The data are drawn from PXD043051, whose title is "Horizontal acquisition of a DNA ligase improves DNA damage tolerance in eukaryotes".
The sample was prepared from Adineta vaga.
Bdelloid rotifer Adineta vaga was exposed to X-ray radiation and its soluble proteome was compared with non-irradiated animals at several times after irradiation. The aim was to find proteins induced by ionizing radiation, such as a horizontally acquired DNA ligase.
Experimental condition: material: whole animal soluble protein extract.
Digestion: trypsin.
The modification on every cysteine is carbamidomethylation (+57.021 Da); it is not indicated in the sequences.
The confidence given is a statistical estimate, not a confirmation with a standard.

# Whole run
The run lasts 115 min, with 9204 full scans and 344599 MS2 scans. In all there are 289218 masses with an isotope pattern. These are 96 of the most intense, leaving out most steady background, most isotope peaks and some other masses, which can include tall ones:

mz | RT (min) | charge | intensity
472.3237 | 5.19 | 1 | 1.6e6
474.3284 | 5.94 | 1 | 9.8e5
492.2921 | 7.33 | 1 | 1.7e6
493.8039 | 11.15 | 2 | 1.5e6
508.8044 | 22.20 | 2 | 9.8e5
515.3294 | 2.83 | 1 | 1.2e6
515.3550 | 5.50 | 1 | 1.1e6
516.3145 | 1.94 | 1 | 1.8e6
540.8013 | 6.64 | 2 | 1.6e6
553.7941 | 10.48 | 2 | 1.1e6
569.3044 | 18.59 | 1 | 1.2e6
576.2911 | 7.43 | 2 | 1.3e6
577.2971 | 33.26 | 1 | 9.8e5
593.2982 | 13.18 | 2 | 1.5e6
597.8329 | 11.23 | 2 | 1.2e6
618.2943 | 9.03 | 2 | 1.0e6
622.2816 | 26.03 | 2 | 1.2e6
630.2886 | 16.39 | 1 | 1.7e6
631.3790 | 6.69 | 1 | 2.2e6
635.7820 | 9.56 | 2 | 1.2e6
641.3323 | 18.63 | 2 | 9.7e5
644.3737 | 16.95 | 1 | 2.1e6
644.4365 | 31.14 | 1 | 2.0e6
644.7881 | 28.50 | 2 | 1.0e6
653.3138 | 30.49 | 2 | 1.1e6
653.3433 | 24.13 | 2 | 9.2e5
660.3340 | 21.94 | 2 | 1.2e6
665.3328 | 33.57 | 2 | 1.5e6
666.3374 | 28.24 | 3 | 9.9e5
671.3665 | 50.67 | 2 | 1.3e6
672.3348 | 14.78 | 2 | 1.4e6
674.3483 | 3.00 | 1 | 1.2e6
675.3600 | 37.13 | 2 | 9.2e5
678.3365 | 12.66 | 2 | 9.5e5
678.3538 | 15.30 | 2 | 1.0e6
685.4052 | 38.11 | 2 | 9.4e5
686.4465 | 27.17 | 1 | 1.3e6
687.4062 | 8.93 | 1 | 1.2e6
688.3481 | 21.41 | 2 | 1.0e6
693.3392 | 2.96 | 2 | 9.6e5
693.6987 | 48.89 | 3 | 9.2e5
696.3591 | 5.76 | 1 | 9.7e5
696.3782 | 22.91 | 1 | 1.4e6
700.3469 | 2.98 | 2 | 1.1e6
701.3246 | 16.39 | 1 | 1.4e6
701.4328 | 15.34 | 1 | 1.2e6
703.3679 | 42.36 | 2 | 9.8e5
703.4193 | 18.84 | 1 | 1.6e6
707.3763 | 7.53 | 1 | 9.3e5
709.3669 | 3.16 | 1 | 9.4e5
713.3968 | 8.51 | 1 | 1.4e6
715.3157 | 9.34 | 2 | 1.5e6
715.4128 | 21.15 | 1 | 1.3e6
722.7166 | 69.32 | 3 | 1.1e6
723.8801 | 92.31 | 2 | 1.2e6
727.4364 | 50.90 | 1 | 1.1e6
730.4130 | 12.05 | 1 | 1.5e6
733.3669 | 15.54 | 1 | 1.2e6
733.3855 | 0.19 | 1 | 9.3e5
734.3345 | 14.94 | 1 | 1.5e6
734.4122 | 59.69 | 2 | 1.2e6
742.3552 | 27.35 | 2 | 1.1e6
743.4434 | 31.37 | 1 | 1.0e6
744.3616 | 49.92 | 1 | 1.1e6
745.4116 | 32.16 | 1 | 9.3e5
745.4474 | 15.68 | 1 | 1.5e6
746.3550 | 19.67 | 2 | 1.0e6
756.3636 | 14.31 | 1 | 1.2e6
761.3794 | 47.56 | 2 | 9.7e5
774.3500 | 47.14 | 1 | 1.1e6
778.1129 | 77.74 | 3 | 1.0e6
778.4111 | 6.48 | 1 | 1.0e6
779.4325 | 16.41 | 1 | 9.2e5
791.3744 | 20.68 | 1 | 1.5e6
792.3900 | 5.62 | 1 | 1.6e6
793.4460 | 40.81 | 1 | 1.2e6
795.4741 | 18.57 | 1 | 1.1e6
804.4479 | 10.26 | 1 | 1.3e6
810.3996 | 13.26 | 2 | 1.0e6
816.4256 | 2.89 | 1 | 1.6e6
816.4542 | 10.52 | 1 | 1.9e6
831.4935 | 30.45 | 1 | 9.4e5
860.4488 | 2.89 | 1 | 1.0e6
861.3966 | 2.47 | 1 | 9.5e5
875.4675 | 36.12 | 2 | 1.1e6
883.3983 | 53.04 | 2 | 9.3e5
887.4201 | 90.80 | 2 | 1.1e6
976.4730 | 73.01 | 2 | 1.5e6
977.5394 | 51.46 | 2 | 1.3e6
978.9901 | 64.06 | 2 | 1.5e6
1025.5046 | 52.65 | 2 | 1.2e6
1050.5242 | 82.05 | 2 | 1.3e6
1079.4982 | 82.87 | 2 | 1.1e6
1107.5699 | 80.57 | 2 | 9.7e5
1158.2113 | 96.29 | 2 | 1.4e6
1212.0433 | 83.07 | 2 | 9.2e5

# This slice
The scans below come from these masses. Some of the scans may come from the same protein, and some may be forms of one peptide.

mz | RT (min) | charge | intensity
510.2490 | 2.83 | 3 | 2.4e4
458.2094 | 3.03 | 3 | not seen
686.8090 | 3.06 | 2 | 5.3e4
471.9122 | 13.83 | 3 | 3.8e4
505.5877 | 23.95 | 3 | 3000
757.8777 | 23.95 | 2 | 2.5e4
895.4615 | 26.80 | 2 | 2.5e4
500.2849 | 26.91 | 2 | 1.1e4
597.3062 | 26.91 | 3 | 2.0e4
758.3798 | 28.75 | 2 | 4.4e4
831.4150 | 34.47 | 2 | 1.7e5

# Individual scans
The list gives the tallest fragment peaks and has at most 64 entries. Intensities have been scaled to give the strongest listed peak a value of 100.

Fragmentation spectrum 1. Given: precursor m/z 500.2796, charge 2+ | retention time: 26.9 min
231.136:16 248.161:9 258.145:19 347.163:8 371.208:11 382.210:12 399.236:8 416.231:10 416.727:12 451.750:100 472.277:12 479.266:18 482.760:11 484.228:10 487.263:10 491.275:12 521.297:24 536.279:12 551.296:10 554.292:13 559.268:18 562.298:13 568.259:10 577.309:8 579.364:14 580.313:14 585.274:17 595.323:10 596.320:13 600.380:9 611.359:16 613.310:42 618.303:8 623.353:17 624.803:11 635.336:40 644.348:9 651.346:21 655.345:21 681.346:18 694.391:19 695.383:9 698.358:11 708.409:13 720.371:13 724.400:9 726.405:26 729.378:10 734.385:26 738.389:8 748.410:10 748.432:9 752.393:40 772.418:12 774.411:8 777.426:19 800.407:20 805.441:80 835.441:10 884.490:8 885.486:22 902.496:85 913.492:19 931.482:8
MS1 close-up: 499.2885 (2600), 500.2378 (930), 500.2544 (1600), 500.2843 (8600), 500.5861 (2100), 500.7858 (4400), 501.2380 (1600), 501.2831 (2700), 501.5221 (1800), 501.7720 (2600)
Ions assigned:
y2	248.161
y5	521.297
y6	635.336
y7	748.410
y8	805.441
y9	902.496
y9^2	451.750
b5	479.266
b6	580.313
b7	651.346
b8	752.393
y2-NH3	231.136
y6-NH3	618.303
y9-H2O	884.490
b6-H2O	562.298
b8-H2O	734.385
b9-H2O	835.441
a7	623.353
a8	724.400
prec-H2O^2	491.275
internal PGIN	382.210
internal PGINTA	554.292
Interpretation: PPGINTATTK, probability 0.99
From: Eukaryotic translation initiation factor 3 subunit G (BJG266_LOCUS25123, A0A819Q9G1, Adineta steineri)

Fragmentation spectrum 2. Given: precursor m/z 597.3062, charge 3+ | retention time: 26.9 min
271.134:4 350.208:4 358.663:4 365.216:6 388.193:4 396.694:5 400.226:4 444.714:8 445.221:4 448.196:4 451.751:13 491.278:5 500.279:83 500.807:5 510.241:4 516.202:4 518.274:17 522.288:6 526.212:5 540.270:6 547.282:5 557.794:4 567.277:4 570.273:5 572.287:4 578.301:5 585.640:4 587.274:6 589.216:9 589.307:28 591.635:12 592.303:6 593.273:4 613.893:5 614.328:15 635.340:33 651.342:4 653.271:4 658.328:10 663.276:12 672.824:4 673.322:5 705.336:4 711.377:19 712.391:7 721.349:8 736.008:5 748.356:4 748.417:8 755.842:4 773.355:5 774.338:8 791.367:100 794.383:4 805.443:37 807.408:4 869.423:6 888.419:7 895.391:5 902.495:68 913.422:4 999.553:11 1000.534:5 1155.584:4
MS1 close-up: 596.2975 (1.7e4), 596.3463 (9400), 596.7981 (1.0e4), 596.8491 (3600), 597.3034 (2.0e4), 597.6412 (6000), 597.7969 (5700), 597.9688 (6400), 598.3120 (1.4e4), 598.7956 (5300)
Compared with scan 1, this peptide measures about 790.35 Da heavier. Shared peaks include scan 1's y6, y7, y8, y9 and y9^2.
Ions assigned:
y6	635.340
y7	748.417
y8	805.443
y9	902.495
y9^2	451.751
y10	999.553
y10^2	500.279
y11^2	557.794
b5	518.274
b6	589.307
b8	791.367
b9	888.419
b9^2	444.714
b12	1155.584
b12^2	578.301
b15^2	721.349
y10-H2O^2	491.278
y12-H2O^2	592.303
b6-NH3	572.287
b7-H2O	658.328
b8-H2O	773.355
b8-NH3	774.338
prec-NH3^3	591.635
internal PPGI	365.216
Interpretation: KFGNAASDPPGINTATTK, probability 0.99
From: Eukaryotic translation initiation factor 3 subunit G (BJG266_LOCUS25123, A0A819Q9G1, Adineta steineri)

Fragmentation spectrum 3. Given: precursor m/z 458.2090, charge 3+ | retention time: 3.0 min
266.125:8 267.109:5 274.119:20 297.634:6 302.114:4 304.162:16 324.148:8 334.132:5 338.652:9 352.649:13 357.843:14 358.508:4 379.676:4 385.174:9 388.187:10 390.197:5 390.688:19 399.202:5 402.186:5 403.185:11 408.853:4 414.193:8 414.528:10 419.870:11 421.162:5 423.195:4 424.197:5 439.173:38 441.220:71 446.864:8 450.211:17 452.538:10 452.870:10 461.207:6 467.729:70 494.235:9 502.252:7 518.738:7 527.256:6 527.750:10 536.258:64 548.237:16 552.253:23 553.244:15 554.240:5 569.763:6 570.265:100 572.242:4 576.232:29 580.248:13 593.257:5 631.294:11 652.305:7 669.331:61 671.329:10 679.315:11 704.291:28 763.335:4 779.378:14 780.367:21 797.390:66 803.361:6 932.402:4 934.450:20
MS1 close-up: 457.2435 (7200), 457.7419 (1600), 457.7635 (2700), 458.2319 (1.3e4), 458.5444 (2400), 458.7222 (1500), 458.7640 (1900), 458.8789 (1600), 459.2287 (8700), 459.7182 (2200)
Ions assigned:
y2	304.162
y3	441.220
y4	570.265
y5	669.331
y6	797.390
y6^2	399.202
y7	934.450
y7^2	467.729
y8^2	536.258
y8^3	357.843
y9^3	419.870
b2	302.114
b3	439.173
b4	576.232
b5	704.291
b5^2	352.649
b6	803.361
b6^2	402.186
b7	932.402
y3-NH3	424.197
y4-H2O	552.253
y5-NH3	652.305
y6-H2O	779.378
y6-NH3	780.367
y6-H2O^2	390.197
y6-NH3^2	390.688
y8-H2O^2	527.256
y8-NH3^2	527.750
b3-H2O	421.162
a2	274.119
a4	548.237
prec-NH3^3	452.538
internal HQ	266.125
internal EH	267.109
internal WH	324.148
internal HHQ	403.185
internal WHH	461.207
internal HQVE	494.235
internal HHQV	502.252
prec-NH3^3+i	452.870
Interpretation: DWHHQVEHER, probability 0.99
From: Eukaryotic translation initiation factor 3 subunit G (BJG266_LOCUS25123, A0A819Q9G1, Adineta steineri)

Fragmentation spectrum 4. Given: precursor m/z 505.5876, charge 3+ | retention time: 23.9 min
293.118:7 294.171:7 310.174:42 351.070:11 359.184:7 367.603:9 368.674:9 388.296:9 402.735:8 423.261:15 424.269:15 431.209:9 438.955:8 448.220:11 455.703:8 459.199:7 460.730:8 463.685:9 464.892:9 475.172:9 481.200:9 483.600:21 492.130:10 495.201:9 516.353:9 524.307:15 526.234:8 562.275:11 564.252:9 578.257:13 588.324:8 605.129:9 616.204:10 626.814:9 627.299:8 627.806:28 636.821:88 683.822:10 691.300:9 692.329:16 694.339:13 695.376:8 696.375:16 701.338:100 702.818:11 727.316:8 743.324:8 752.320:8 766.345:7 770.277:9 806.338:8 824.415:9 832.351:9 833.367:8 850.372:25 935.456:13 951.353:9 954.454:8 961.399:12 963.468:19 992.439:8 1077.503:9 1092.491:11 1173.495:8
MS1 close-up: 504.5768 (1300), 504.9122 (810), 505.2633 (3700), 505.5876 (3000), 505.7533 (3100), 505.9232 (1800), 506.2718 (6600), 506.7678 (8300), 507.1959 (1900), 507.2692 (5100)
Ions assigned:
y2	310.174
y3	423.261
y4	524.307
y6	695.376
y7	824.415
y10^2	636.821
y11^2	701.338
b9	1092.491
y8-H2O	935.456
y10-H2O^2	627.806
y11-H2O^2	692.329
b7-NH3^2	459.199
internal EYRE	578.257
Interpretation: IEYREENGTIYK, probability 0.99
From: Eukaryotic translation initiation factor 3 subunit G (BJG266_LOCUS25123, A0A819Q9G1, Adineta steineri)

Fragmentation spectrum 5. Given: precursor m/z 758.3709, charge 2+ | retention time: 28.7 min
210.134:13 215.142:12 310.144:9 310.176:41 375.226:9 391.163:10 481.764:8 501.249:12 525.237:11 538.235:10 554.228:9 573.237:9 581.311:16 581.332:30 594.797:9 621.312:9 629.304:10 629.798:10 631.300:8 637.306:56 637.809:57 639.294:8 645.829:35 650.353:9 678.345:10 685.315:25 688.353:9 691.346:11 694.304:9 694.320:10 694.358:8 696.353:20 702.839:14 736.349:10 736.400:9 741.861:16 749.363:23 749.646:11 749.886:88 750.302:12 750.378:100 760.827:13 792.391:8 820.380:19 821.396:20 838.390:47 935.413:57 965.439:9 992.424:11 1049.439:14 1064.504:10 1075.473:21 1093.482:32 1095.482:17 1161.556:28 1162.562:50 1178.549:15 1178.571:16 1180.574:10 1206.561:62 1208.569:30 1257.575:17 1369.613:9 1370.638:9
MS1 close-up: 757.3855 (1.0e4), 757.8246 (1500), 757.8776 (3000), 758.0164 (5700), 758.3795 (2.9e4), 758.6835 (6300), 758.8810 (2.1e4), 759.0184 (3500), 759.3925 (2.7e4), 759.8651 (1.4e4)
Against scan 4, this peptide measures about 0.99 Da heavier. Shared peaks include scan 4's y2. Moved by the same mass, divided by the ion's charge: scan 4's b9 to 1093.482, y6 to 696.353, y10^2 to 637.306.
Ions assigned:
y2	310.176
y5	581.332
y6	696.353
y10^2	637.306
b5	691.346
b6	820.380
b7	935.413
b8	992.424
b9	1093.482
b10	1206.561
b11	1369.613
b11^2	685.315
y6-H2O	678.345
b9-H2O	1075.473
b9-H2O^2	538.235
a2	215.142
a6	792.391
a10	1178.571
prec-H2O^2	749.363
y10^2+i	637.809
Interpretation: IEYREEN(deam)GTIYK, probability 0.99
From: Eukaryotic translation initiation factor 3 subunit G (BJG266_LOCUS25123, A0A819Q9G1, Adineta steineri)

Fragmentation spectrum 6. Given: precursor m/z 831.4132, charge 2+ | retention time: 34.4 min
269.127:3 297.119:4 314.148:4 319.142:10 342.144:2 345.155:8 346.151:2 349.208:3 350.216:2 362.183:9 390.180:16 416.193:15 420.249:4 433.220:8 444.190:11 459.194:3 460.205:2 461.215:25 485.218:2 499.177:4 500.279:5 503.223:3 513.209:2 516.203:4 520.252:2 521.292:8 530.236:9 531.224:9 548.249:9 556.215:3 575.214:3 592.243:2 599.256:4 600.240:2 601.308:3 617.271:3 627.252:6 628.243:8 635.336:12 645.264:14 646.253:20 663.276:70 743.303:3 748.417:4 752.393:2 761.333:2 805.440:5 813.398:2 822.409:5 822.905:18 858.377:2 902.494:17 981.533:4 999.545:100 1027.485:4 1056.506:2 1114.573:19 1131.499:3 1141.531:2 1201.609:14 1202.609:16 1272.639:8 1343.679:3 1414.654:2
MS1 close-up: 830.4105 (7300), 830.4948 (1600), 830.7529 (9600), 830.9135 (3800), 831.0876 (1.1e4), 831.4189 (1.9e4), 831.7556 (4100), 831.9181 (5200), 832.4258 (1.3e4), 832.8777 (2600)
Compared with scan 2, this peptide measures about 128.08 Da lighter. Recurring here: that scan's y6, y7, y8, y9, y10 and y10^2. Moved by the same mass: that scan's b5 to 390.180 (b4 here), b6 to 461.215 (b5 here), b8 to 663.276 (b7 here), b12 to 1027.485 (b11 here).
Ions assigned:
y3	349.208
y4	420.249
y5	521.292
y6	635.336
y7	748.417
y8	805.440
y9	902.494
y10	999.545
y10^2	500.279
y11	1114.573
y12	1201.609
y12^2	601.308
y13	1272.639
y14	1343.679
b3	319.142
b4	390.180
b5	461.215
b6	548.249
b7	663.276
b11	1027.485
b12	1141.531
b15	1414.654
y10-H2O	981.533
b5-NH3	444.190
b6-H2O	530.236
b6-NH3	531.224
b7-H2O	645.264
b7-NH3	646.253
b8-NH3	743.303
a4	362.183
a5	433.220
a6	520.252
prec-H2O^2	822.409
prec-NH3^2	822.905
internal GNAA	314.148
y12+i	1202.609
Interpretation: FGNAASDPPGINTATTK, probability 0.99
From: Eukaryotic translation initiation factor 3 subunit G (BJG266_LOCUS25123, A0A819Q9G1, Adineta steineri)

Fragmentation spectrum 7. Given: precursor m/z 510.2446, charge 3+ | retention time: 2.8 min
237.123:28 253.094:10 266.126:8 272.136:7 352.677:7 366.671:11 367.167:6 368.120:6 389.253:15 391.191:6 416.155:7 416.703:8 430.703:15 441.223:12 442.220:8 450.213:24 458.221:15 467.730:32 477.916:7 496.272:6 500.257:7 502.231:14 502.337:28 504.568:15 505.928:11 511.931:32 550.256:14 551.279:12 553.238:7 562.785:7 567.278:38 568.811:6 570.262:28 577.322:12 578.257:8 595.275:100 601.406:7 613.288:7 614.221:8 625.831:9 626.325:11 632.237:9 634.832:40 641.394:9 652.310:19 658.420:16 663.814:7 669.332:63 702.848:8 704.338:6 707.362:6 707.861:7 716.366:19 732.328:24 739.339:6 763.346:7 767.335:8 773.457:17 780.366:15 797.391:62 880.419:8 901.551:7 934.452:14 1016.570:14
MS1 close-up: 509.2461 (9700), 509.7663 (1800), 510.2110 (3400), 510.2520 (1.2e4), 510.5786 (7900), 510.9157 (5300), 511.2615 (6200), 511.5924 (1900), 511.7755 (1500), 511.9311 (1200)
Against scan 3, this peptide measures about 156.11 Da heavier. The peaks in common include scan 3's y3, y4, y5, y6, y7 and y7^2. Moved by the same mass, divided by the ion's charge: scan 3's b2 to 458.221 (b3 here), b3 to 595.275 (b4 here), b4 to 732.328 (b5 here), b5^2 to 430.703 (b6^2 here).
Ions assigned:
y3	441.223
y4	570.262
y5	669.332
y6	797.391
y7	934.452
y7^2	467.730
b2	272.136
b3	458.221
b4	595.275
b5	732.328
b5^2	366.671
b6^2	430.703
b9^2	613.288
y4-NH3	553.238
y5-NH3	652.310
y6-NH3	780.366
b4-NH3	578.257
a4	567.278
a5	704.338
prec-NH3^3	504.568
internal HQ	266.126
Interpretation: RDWHHQVEHER, probability 0.99
From: Eukaryotic translation initiation factor 3 subunit G (BJG266_LOCUS25123, A0A819Q9G1, Adineta steineri)

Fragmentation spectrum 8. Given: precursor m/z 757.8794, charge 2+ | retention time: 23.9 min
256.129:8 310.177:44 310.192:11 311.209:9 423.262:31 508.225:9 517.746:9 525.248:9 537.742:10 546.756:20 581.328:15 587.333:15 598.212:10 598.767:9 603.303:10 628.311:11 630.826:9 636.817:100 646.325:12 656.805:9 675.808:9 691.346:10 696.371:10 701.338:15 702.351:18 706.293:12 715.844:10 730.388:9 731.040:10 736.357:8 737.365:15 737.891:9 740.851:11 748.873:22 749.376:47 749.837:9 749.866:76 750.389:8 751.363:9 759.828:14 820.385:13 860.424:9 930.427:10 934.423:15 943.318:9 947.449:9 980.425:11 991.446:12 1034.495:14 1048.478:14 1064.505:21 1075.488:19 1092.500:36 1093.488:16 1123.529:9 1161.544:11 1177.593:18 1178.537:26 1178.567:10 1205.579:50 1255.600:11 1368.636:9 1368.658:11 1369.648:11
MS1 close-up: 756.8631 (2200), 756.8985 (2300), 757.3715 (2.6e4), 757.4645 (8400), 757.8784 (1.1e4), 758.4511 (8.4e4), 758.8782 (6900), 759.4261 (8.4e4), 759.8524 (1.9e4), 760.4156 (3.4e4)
Same neutral mass as scan 4, at another charge and at about the same time. Shared peaks include that scan's b9, y2, y3, y10^2 and y11^2.
Ions assigned:
y2	310.177
y3	423.262
y5	581.328
y10^2	636.817
y11^2	701.338
b5	691.346
b6	820.385
b7	934.423
b8	991.446
b9	1092.500
b9^2	546.756
b10	1205.579
b10^2	603.303
b11	1368.636
y10-NH3	1255.600
y10-NH3^2	628.311
b9-NH3	1075.488
b9-H2O^2	537.742
b11-H2O^2	675.808
a9	1064.505
a10	1177.593
prec-H2O^2	748.873
prec-NH3^2	749.376
b11+i	1369.648
Interpretation: IEYREENGTIYK, probability 0.99
From: Eukaryotic translation initiation factor 3 subunit G (BJG266_LOCUS25123, A0A819Q9G1, Adineta steineri)

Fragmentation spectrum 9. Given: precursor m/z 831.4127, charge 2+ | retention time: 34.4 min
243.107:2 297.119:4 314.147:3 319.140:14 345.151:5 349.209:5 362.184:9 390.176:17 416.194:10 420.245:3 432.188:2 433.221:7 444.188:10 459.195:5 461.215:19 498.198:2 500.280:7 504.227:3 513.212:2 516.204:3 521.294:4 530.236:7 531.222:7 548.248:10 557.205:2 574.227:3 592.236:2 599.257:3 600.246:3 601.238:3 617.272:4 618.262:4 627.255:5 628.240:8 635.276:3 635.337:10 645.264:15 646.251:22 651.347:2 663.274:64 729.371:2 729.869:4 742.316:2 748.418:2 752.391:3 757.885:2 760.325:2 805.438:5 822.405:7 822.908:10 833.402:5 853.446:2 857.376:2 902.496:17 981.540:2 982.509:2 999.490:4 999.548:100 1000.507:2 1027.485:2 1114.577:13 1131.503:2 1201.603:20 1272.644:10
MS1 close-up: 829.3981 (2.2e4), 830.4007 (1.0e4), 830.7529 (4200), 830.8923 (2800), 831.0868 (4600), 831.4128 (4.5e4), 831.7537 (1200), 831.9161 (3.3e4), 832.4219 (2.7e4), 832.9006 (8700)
The same precursor as scan 6 and at about the same time. The peaks in common include scan 6's y7, y8, y9, y10, y10^2, y11, y12 and y13.
Ions assigned:
y3	349.209
y4	420.245
y5	521.294
y6	635.337
y7	748.418
y8	805.438
y9	902.496
y10	999.548
y10^2	500.280
y11	1114.577
y12	1201.603
y13	1272.644
y15^2	729.371
y16^2	757.885
b3	319.140
b4	390.176
b5	461.215
b6	548.248
b7	663.274
b8	760.325
b9	857.376
b11	1027.485
y10-H2O	981.540
y10-NH3	982.509
b5-NH3	444.188
b6-H2O	530.236
b6-NH3	531.222
b7-H2O	645.264
b7-NH3	646.251
b8-H2O	742.316
a4	362.184
a5	433.221
a7	635.276
a11	999.490
prec-H2O^2	822.405
prec-NH3^2	822.908
internal GNA	243.107
internal GNAA	314.147
Interpretation: FGNAASDPPGINTATTK, probability 0.99
From: Eukaryotic translation initiation factor 3 subunit G (BJG266_LOCUS25123, A0A819Q9G1, Adineta steineri)

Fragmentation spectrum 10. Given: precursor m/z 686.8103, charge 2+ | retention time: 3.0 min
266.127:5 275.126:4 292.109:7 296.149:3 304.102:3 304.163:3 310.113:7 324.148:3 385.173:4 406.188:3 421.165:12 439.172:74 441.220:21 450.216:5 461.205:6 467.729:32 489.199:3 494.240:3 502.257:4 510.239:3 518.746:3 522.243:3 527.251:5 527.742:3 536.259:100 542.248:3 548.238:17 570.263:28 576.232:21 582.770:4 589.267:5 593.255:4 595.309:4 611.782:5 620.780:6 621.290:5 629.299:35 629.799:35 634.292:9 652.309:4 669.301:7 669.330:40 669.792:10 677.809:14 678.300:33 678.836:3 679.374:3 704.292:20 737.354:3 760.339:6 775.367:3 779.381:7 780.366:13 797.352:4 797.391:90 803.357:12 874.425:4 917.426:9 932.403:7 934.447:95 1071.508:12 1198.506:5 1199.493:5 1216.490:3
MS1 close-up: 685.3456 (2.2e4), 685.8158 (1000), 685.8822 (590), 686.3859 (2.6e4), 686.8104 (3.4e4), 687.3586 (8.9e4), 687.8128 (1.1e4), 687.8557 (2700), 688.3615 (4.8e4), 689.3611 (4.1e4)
The same neutral mass as scan 3, in a different charge state and at about the same time. Recurring here: scan 3's y2, y3, y4, y5, y6, y7, y7^2 and y8^2.
Ions assigned:
y2	304.163
y3	441.220
y4	570.263
y5	669.330
y6	797.391
y7	934.447
y7^2	467.729
y8	1071.508
y8^2	536.259
y9^2	629.299
b3	439.172
b4	576.232
b5	704.292
b6	803.357
b7	932.403
b9	1198.506
y5-NH3	652.309
y6-H2O	779.381
y6-NH3	780.366
y7-NH3	917.426
y8-H2O^2	527.251
y8-NH3^2	527.742
y9-NH3^2	620.780
b3-H2O	421.165
a4	548.238
a6	775.367
prec-H2O^2	677.809
prec-NH3^2	678.300
internal HQ	266.127
internal HH	275.126
internal WH-CO	296.149
internal WH	324.148
internal WHH	461.205
internal HQVE	494.240
internal WHHQ	589.267
y9^2+i	629.799
Interpretation: DWHHQVEHER, probability 0.99
From: Eukaryotic translation initiation factor 3 subunit G (BJG266_LOCUS25123, A0A819Q9G1, Adineta steineri)

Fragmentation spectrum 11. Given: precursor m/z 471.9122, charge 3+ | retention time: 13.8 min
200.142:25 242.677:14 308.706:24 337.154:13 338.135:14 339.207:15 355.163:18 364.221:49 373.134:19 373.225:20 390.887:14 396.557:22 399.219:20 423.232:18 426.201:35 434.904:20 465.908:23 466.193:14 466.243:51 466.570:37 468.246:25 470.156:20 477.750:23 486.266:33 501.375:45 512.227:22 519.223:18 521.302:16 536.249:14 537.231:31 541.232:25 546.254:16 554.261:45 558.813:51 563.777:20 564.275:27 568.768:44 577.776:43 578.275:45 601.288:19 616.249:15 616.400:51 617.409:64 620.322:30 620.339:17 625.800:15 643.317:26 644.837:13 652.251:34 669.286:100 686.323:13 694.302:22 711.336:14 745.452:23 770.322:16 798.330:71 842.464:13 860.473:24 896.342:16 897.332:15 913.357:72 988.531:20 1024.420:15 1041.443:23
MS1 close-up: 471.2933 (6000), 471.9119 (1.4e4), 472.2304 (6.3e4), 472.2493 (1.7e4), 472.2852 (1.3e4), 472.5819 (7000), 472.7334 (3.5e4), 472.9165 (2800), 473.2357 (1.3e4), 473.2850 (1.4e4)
Ions assigned:
y4	501.375
y5	616.400
y5^2	308.706
y6	745.452
y6^2	373.225
y7	860.473
y8	988.531
y9^2	558.813
y10^3	396.557
y11^3	434.904
b4	426.201
b5	554.261
b6	669.286
b7	798.330
b8	913.357
b9	1041.443
b10^2	577.776
y4-NH3^2	242.677
y6-H2O^2	364.221
y7-H2O	842.464
b5-H2O	536.249
b5-NH3	537.231
b6-NH3	652.251
b8-NH3	896.342
b9-NH3	1024.420
b9-H2O^2	512.227
b10-H2O^2	568.768
b11-NH3^2	625.800
prec-H2O^3	465.908
prec-NH3^3	466.243
internal QDE	373.134
b10^2+i	578.275
Interpretation: (pyro)-EDAKQDEDKLIK, probability 0.65
From: a variant or close relative of Eukaryotic translation initiation factor 3 subunit G (BJG266_LOCUS25123, A0A819Q9G1, Adineta steineri), if the peptide is right

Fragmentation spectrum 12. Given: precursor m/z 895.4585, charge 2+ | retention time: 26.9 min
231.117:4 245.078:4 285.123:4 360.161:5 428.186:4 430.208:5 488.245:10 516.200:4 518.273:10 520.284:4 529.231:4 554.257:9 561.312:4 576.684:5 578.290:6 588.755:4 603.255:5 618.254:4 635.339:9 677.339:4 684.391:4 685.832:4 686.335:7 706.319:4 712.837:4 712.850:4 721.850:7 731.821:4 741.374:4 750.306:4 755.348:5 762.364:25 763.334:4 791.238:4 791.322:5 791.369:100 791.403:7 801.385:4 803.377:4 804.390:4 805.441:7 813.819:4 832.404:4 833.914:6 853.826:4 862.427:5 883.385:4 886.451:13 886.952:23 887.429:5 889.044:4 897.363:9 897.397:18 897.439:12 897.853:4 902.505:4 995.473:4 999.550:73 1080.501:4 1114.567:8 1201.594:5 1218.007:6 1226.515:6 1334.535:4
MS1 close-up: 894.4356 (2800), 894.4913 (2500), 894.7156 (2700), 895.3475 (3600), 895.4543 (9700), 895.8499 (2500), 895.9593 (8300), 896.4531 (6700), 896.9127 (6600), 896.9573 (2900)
The same neutral mass as scan 2, in a different charge state and at about the same time. The peaks in common include scan 2's b5, b8, b12^2, y6, y8, y9 and y10.
Ions assigned:
y6	635.339
y8	805.441
y9	902.505
y10	999.550
y11	1114.567
y12	1201.594
b5	518.273
b8	791.369
b12^2	578.290
b14^2	685.832
b4-NH3	430.208
b15-NH3^2	712.850
prec-H2O^2	886.451
prec-NH3^2	886.952
Interpretation: KFGNAASDPPGINTATTK, probability 0.90
From: Eukaryotic translation initiation factor 3 subunit G (BJG266_LOCUS25123, A0A819Q9G1, Adineta steineri)

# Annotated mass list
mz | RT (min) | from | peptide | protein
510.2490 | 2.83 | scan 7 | RDWHHQVEHER | Eukaryotic translation initiation factor 3 subunit G (A0A819Q9G1)
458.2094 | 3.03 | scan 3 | DWHHQVEHER | Eukaryotic translation initiation factor 3 subunit G (A0A819Q9G1)
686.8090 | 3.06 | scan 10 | DWHHQVEHER | Eukaryotic translation initiation factor 3 subunit G (A0A819Q9G1)
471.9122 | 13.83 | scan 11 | (pyro)-EDAKQDEDKLIK (uncertain) | a variant or close relative of Eukaryotic translation initiation factor 3 subunit G (A0A819Q9G1), if the peptide is right
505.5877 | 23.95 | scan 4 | IEYREENGTIYK | Eukaryotic translation initiation factor 3 subunit G (A0A819Q9G1)
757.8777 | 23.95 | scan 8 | IEYREENGTIYK | Eukaryotic translation initiation factor 3 subunit G (A0A819Q9G1)
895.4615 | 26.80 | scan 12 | KFGNAASDPPGINTATTK | Eukaryotic translation initiation factor 3 subunit G (A0A819Q9G1)
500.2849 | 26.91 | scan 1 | PPGINTATTK | Eukaryotic translation initiation factor 3 subunit G (A0A819Q9G1)
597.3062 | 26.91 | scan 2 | KFGNAASDPPGINTATTK | Eukaryotic translation initiation factor 3 subunit G (A0A819Q9G1)
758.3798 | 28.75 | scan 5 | IEYREEN(deam)GTIYK | Eukaryotic translation initiation factor 3 subunit G (A0A819Q9G1)
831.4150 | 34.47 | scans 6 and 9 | FGNAASDPPGINTATTK | Eukaryotic translation initiation factor 3 subunit G (A0A819Q9G1)

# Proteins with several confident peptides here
- Scans 1, 2, 3, 4, 5, 6, 7, 8, 9, 10 and 12: 6 peptides of Eukaryotic translation initiation factor 3 subunit G (BJG266_LOCUS25123, A0A819Q9G1, Adineta steineri). These scans cover residues 5-15, 31-42 and 66-83 of its 299 residues. Scan 11 may belong here too.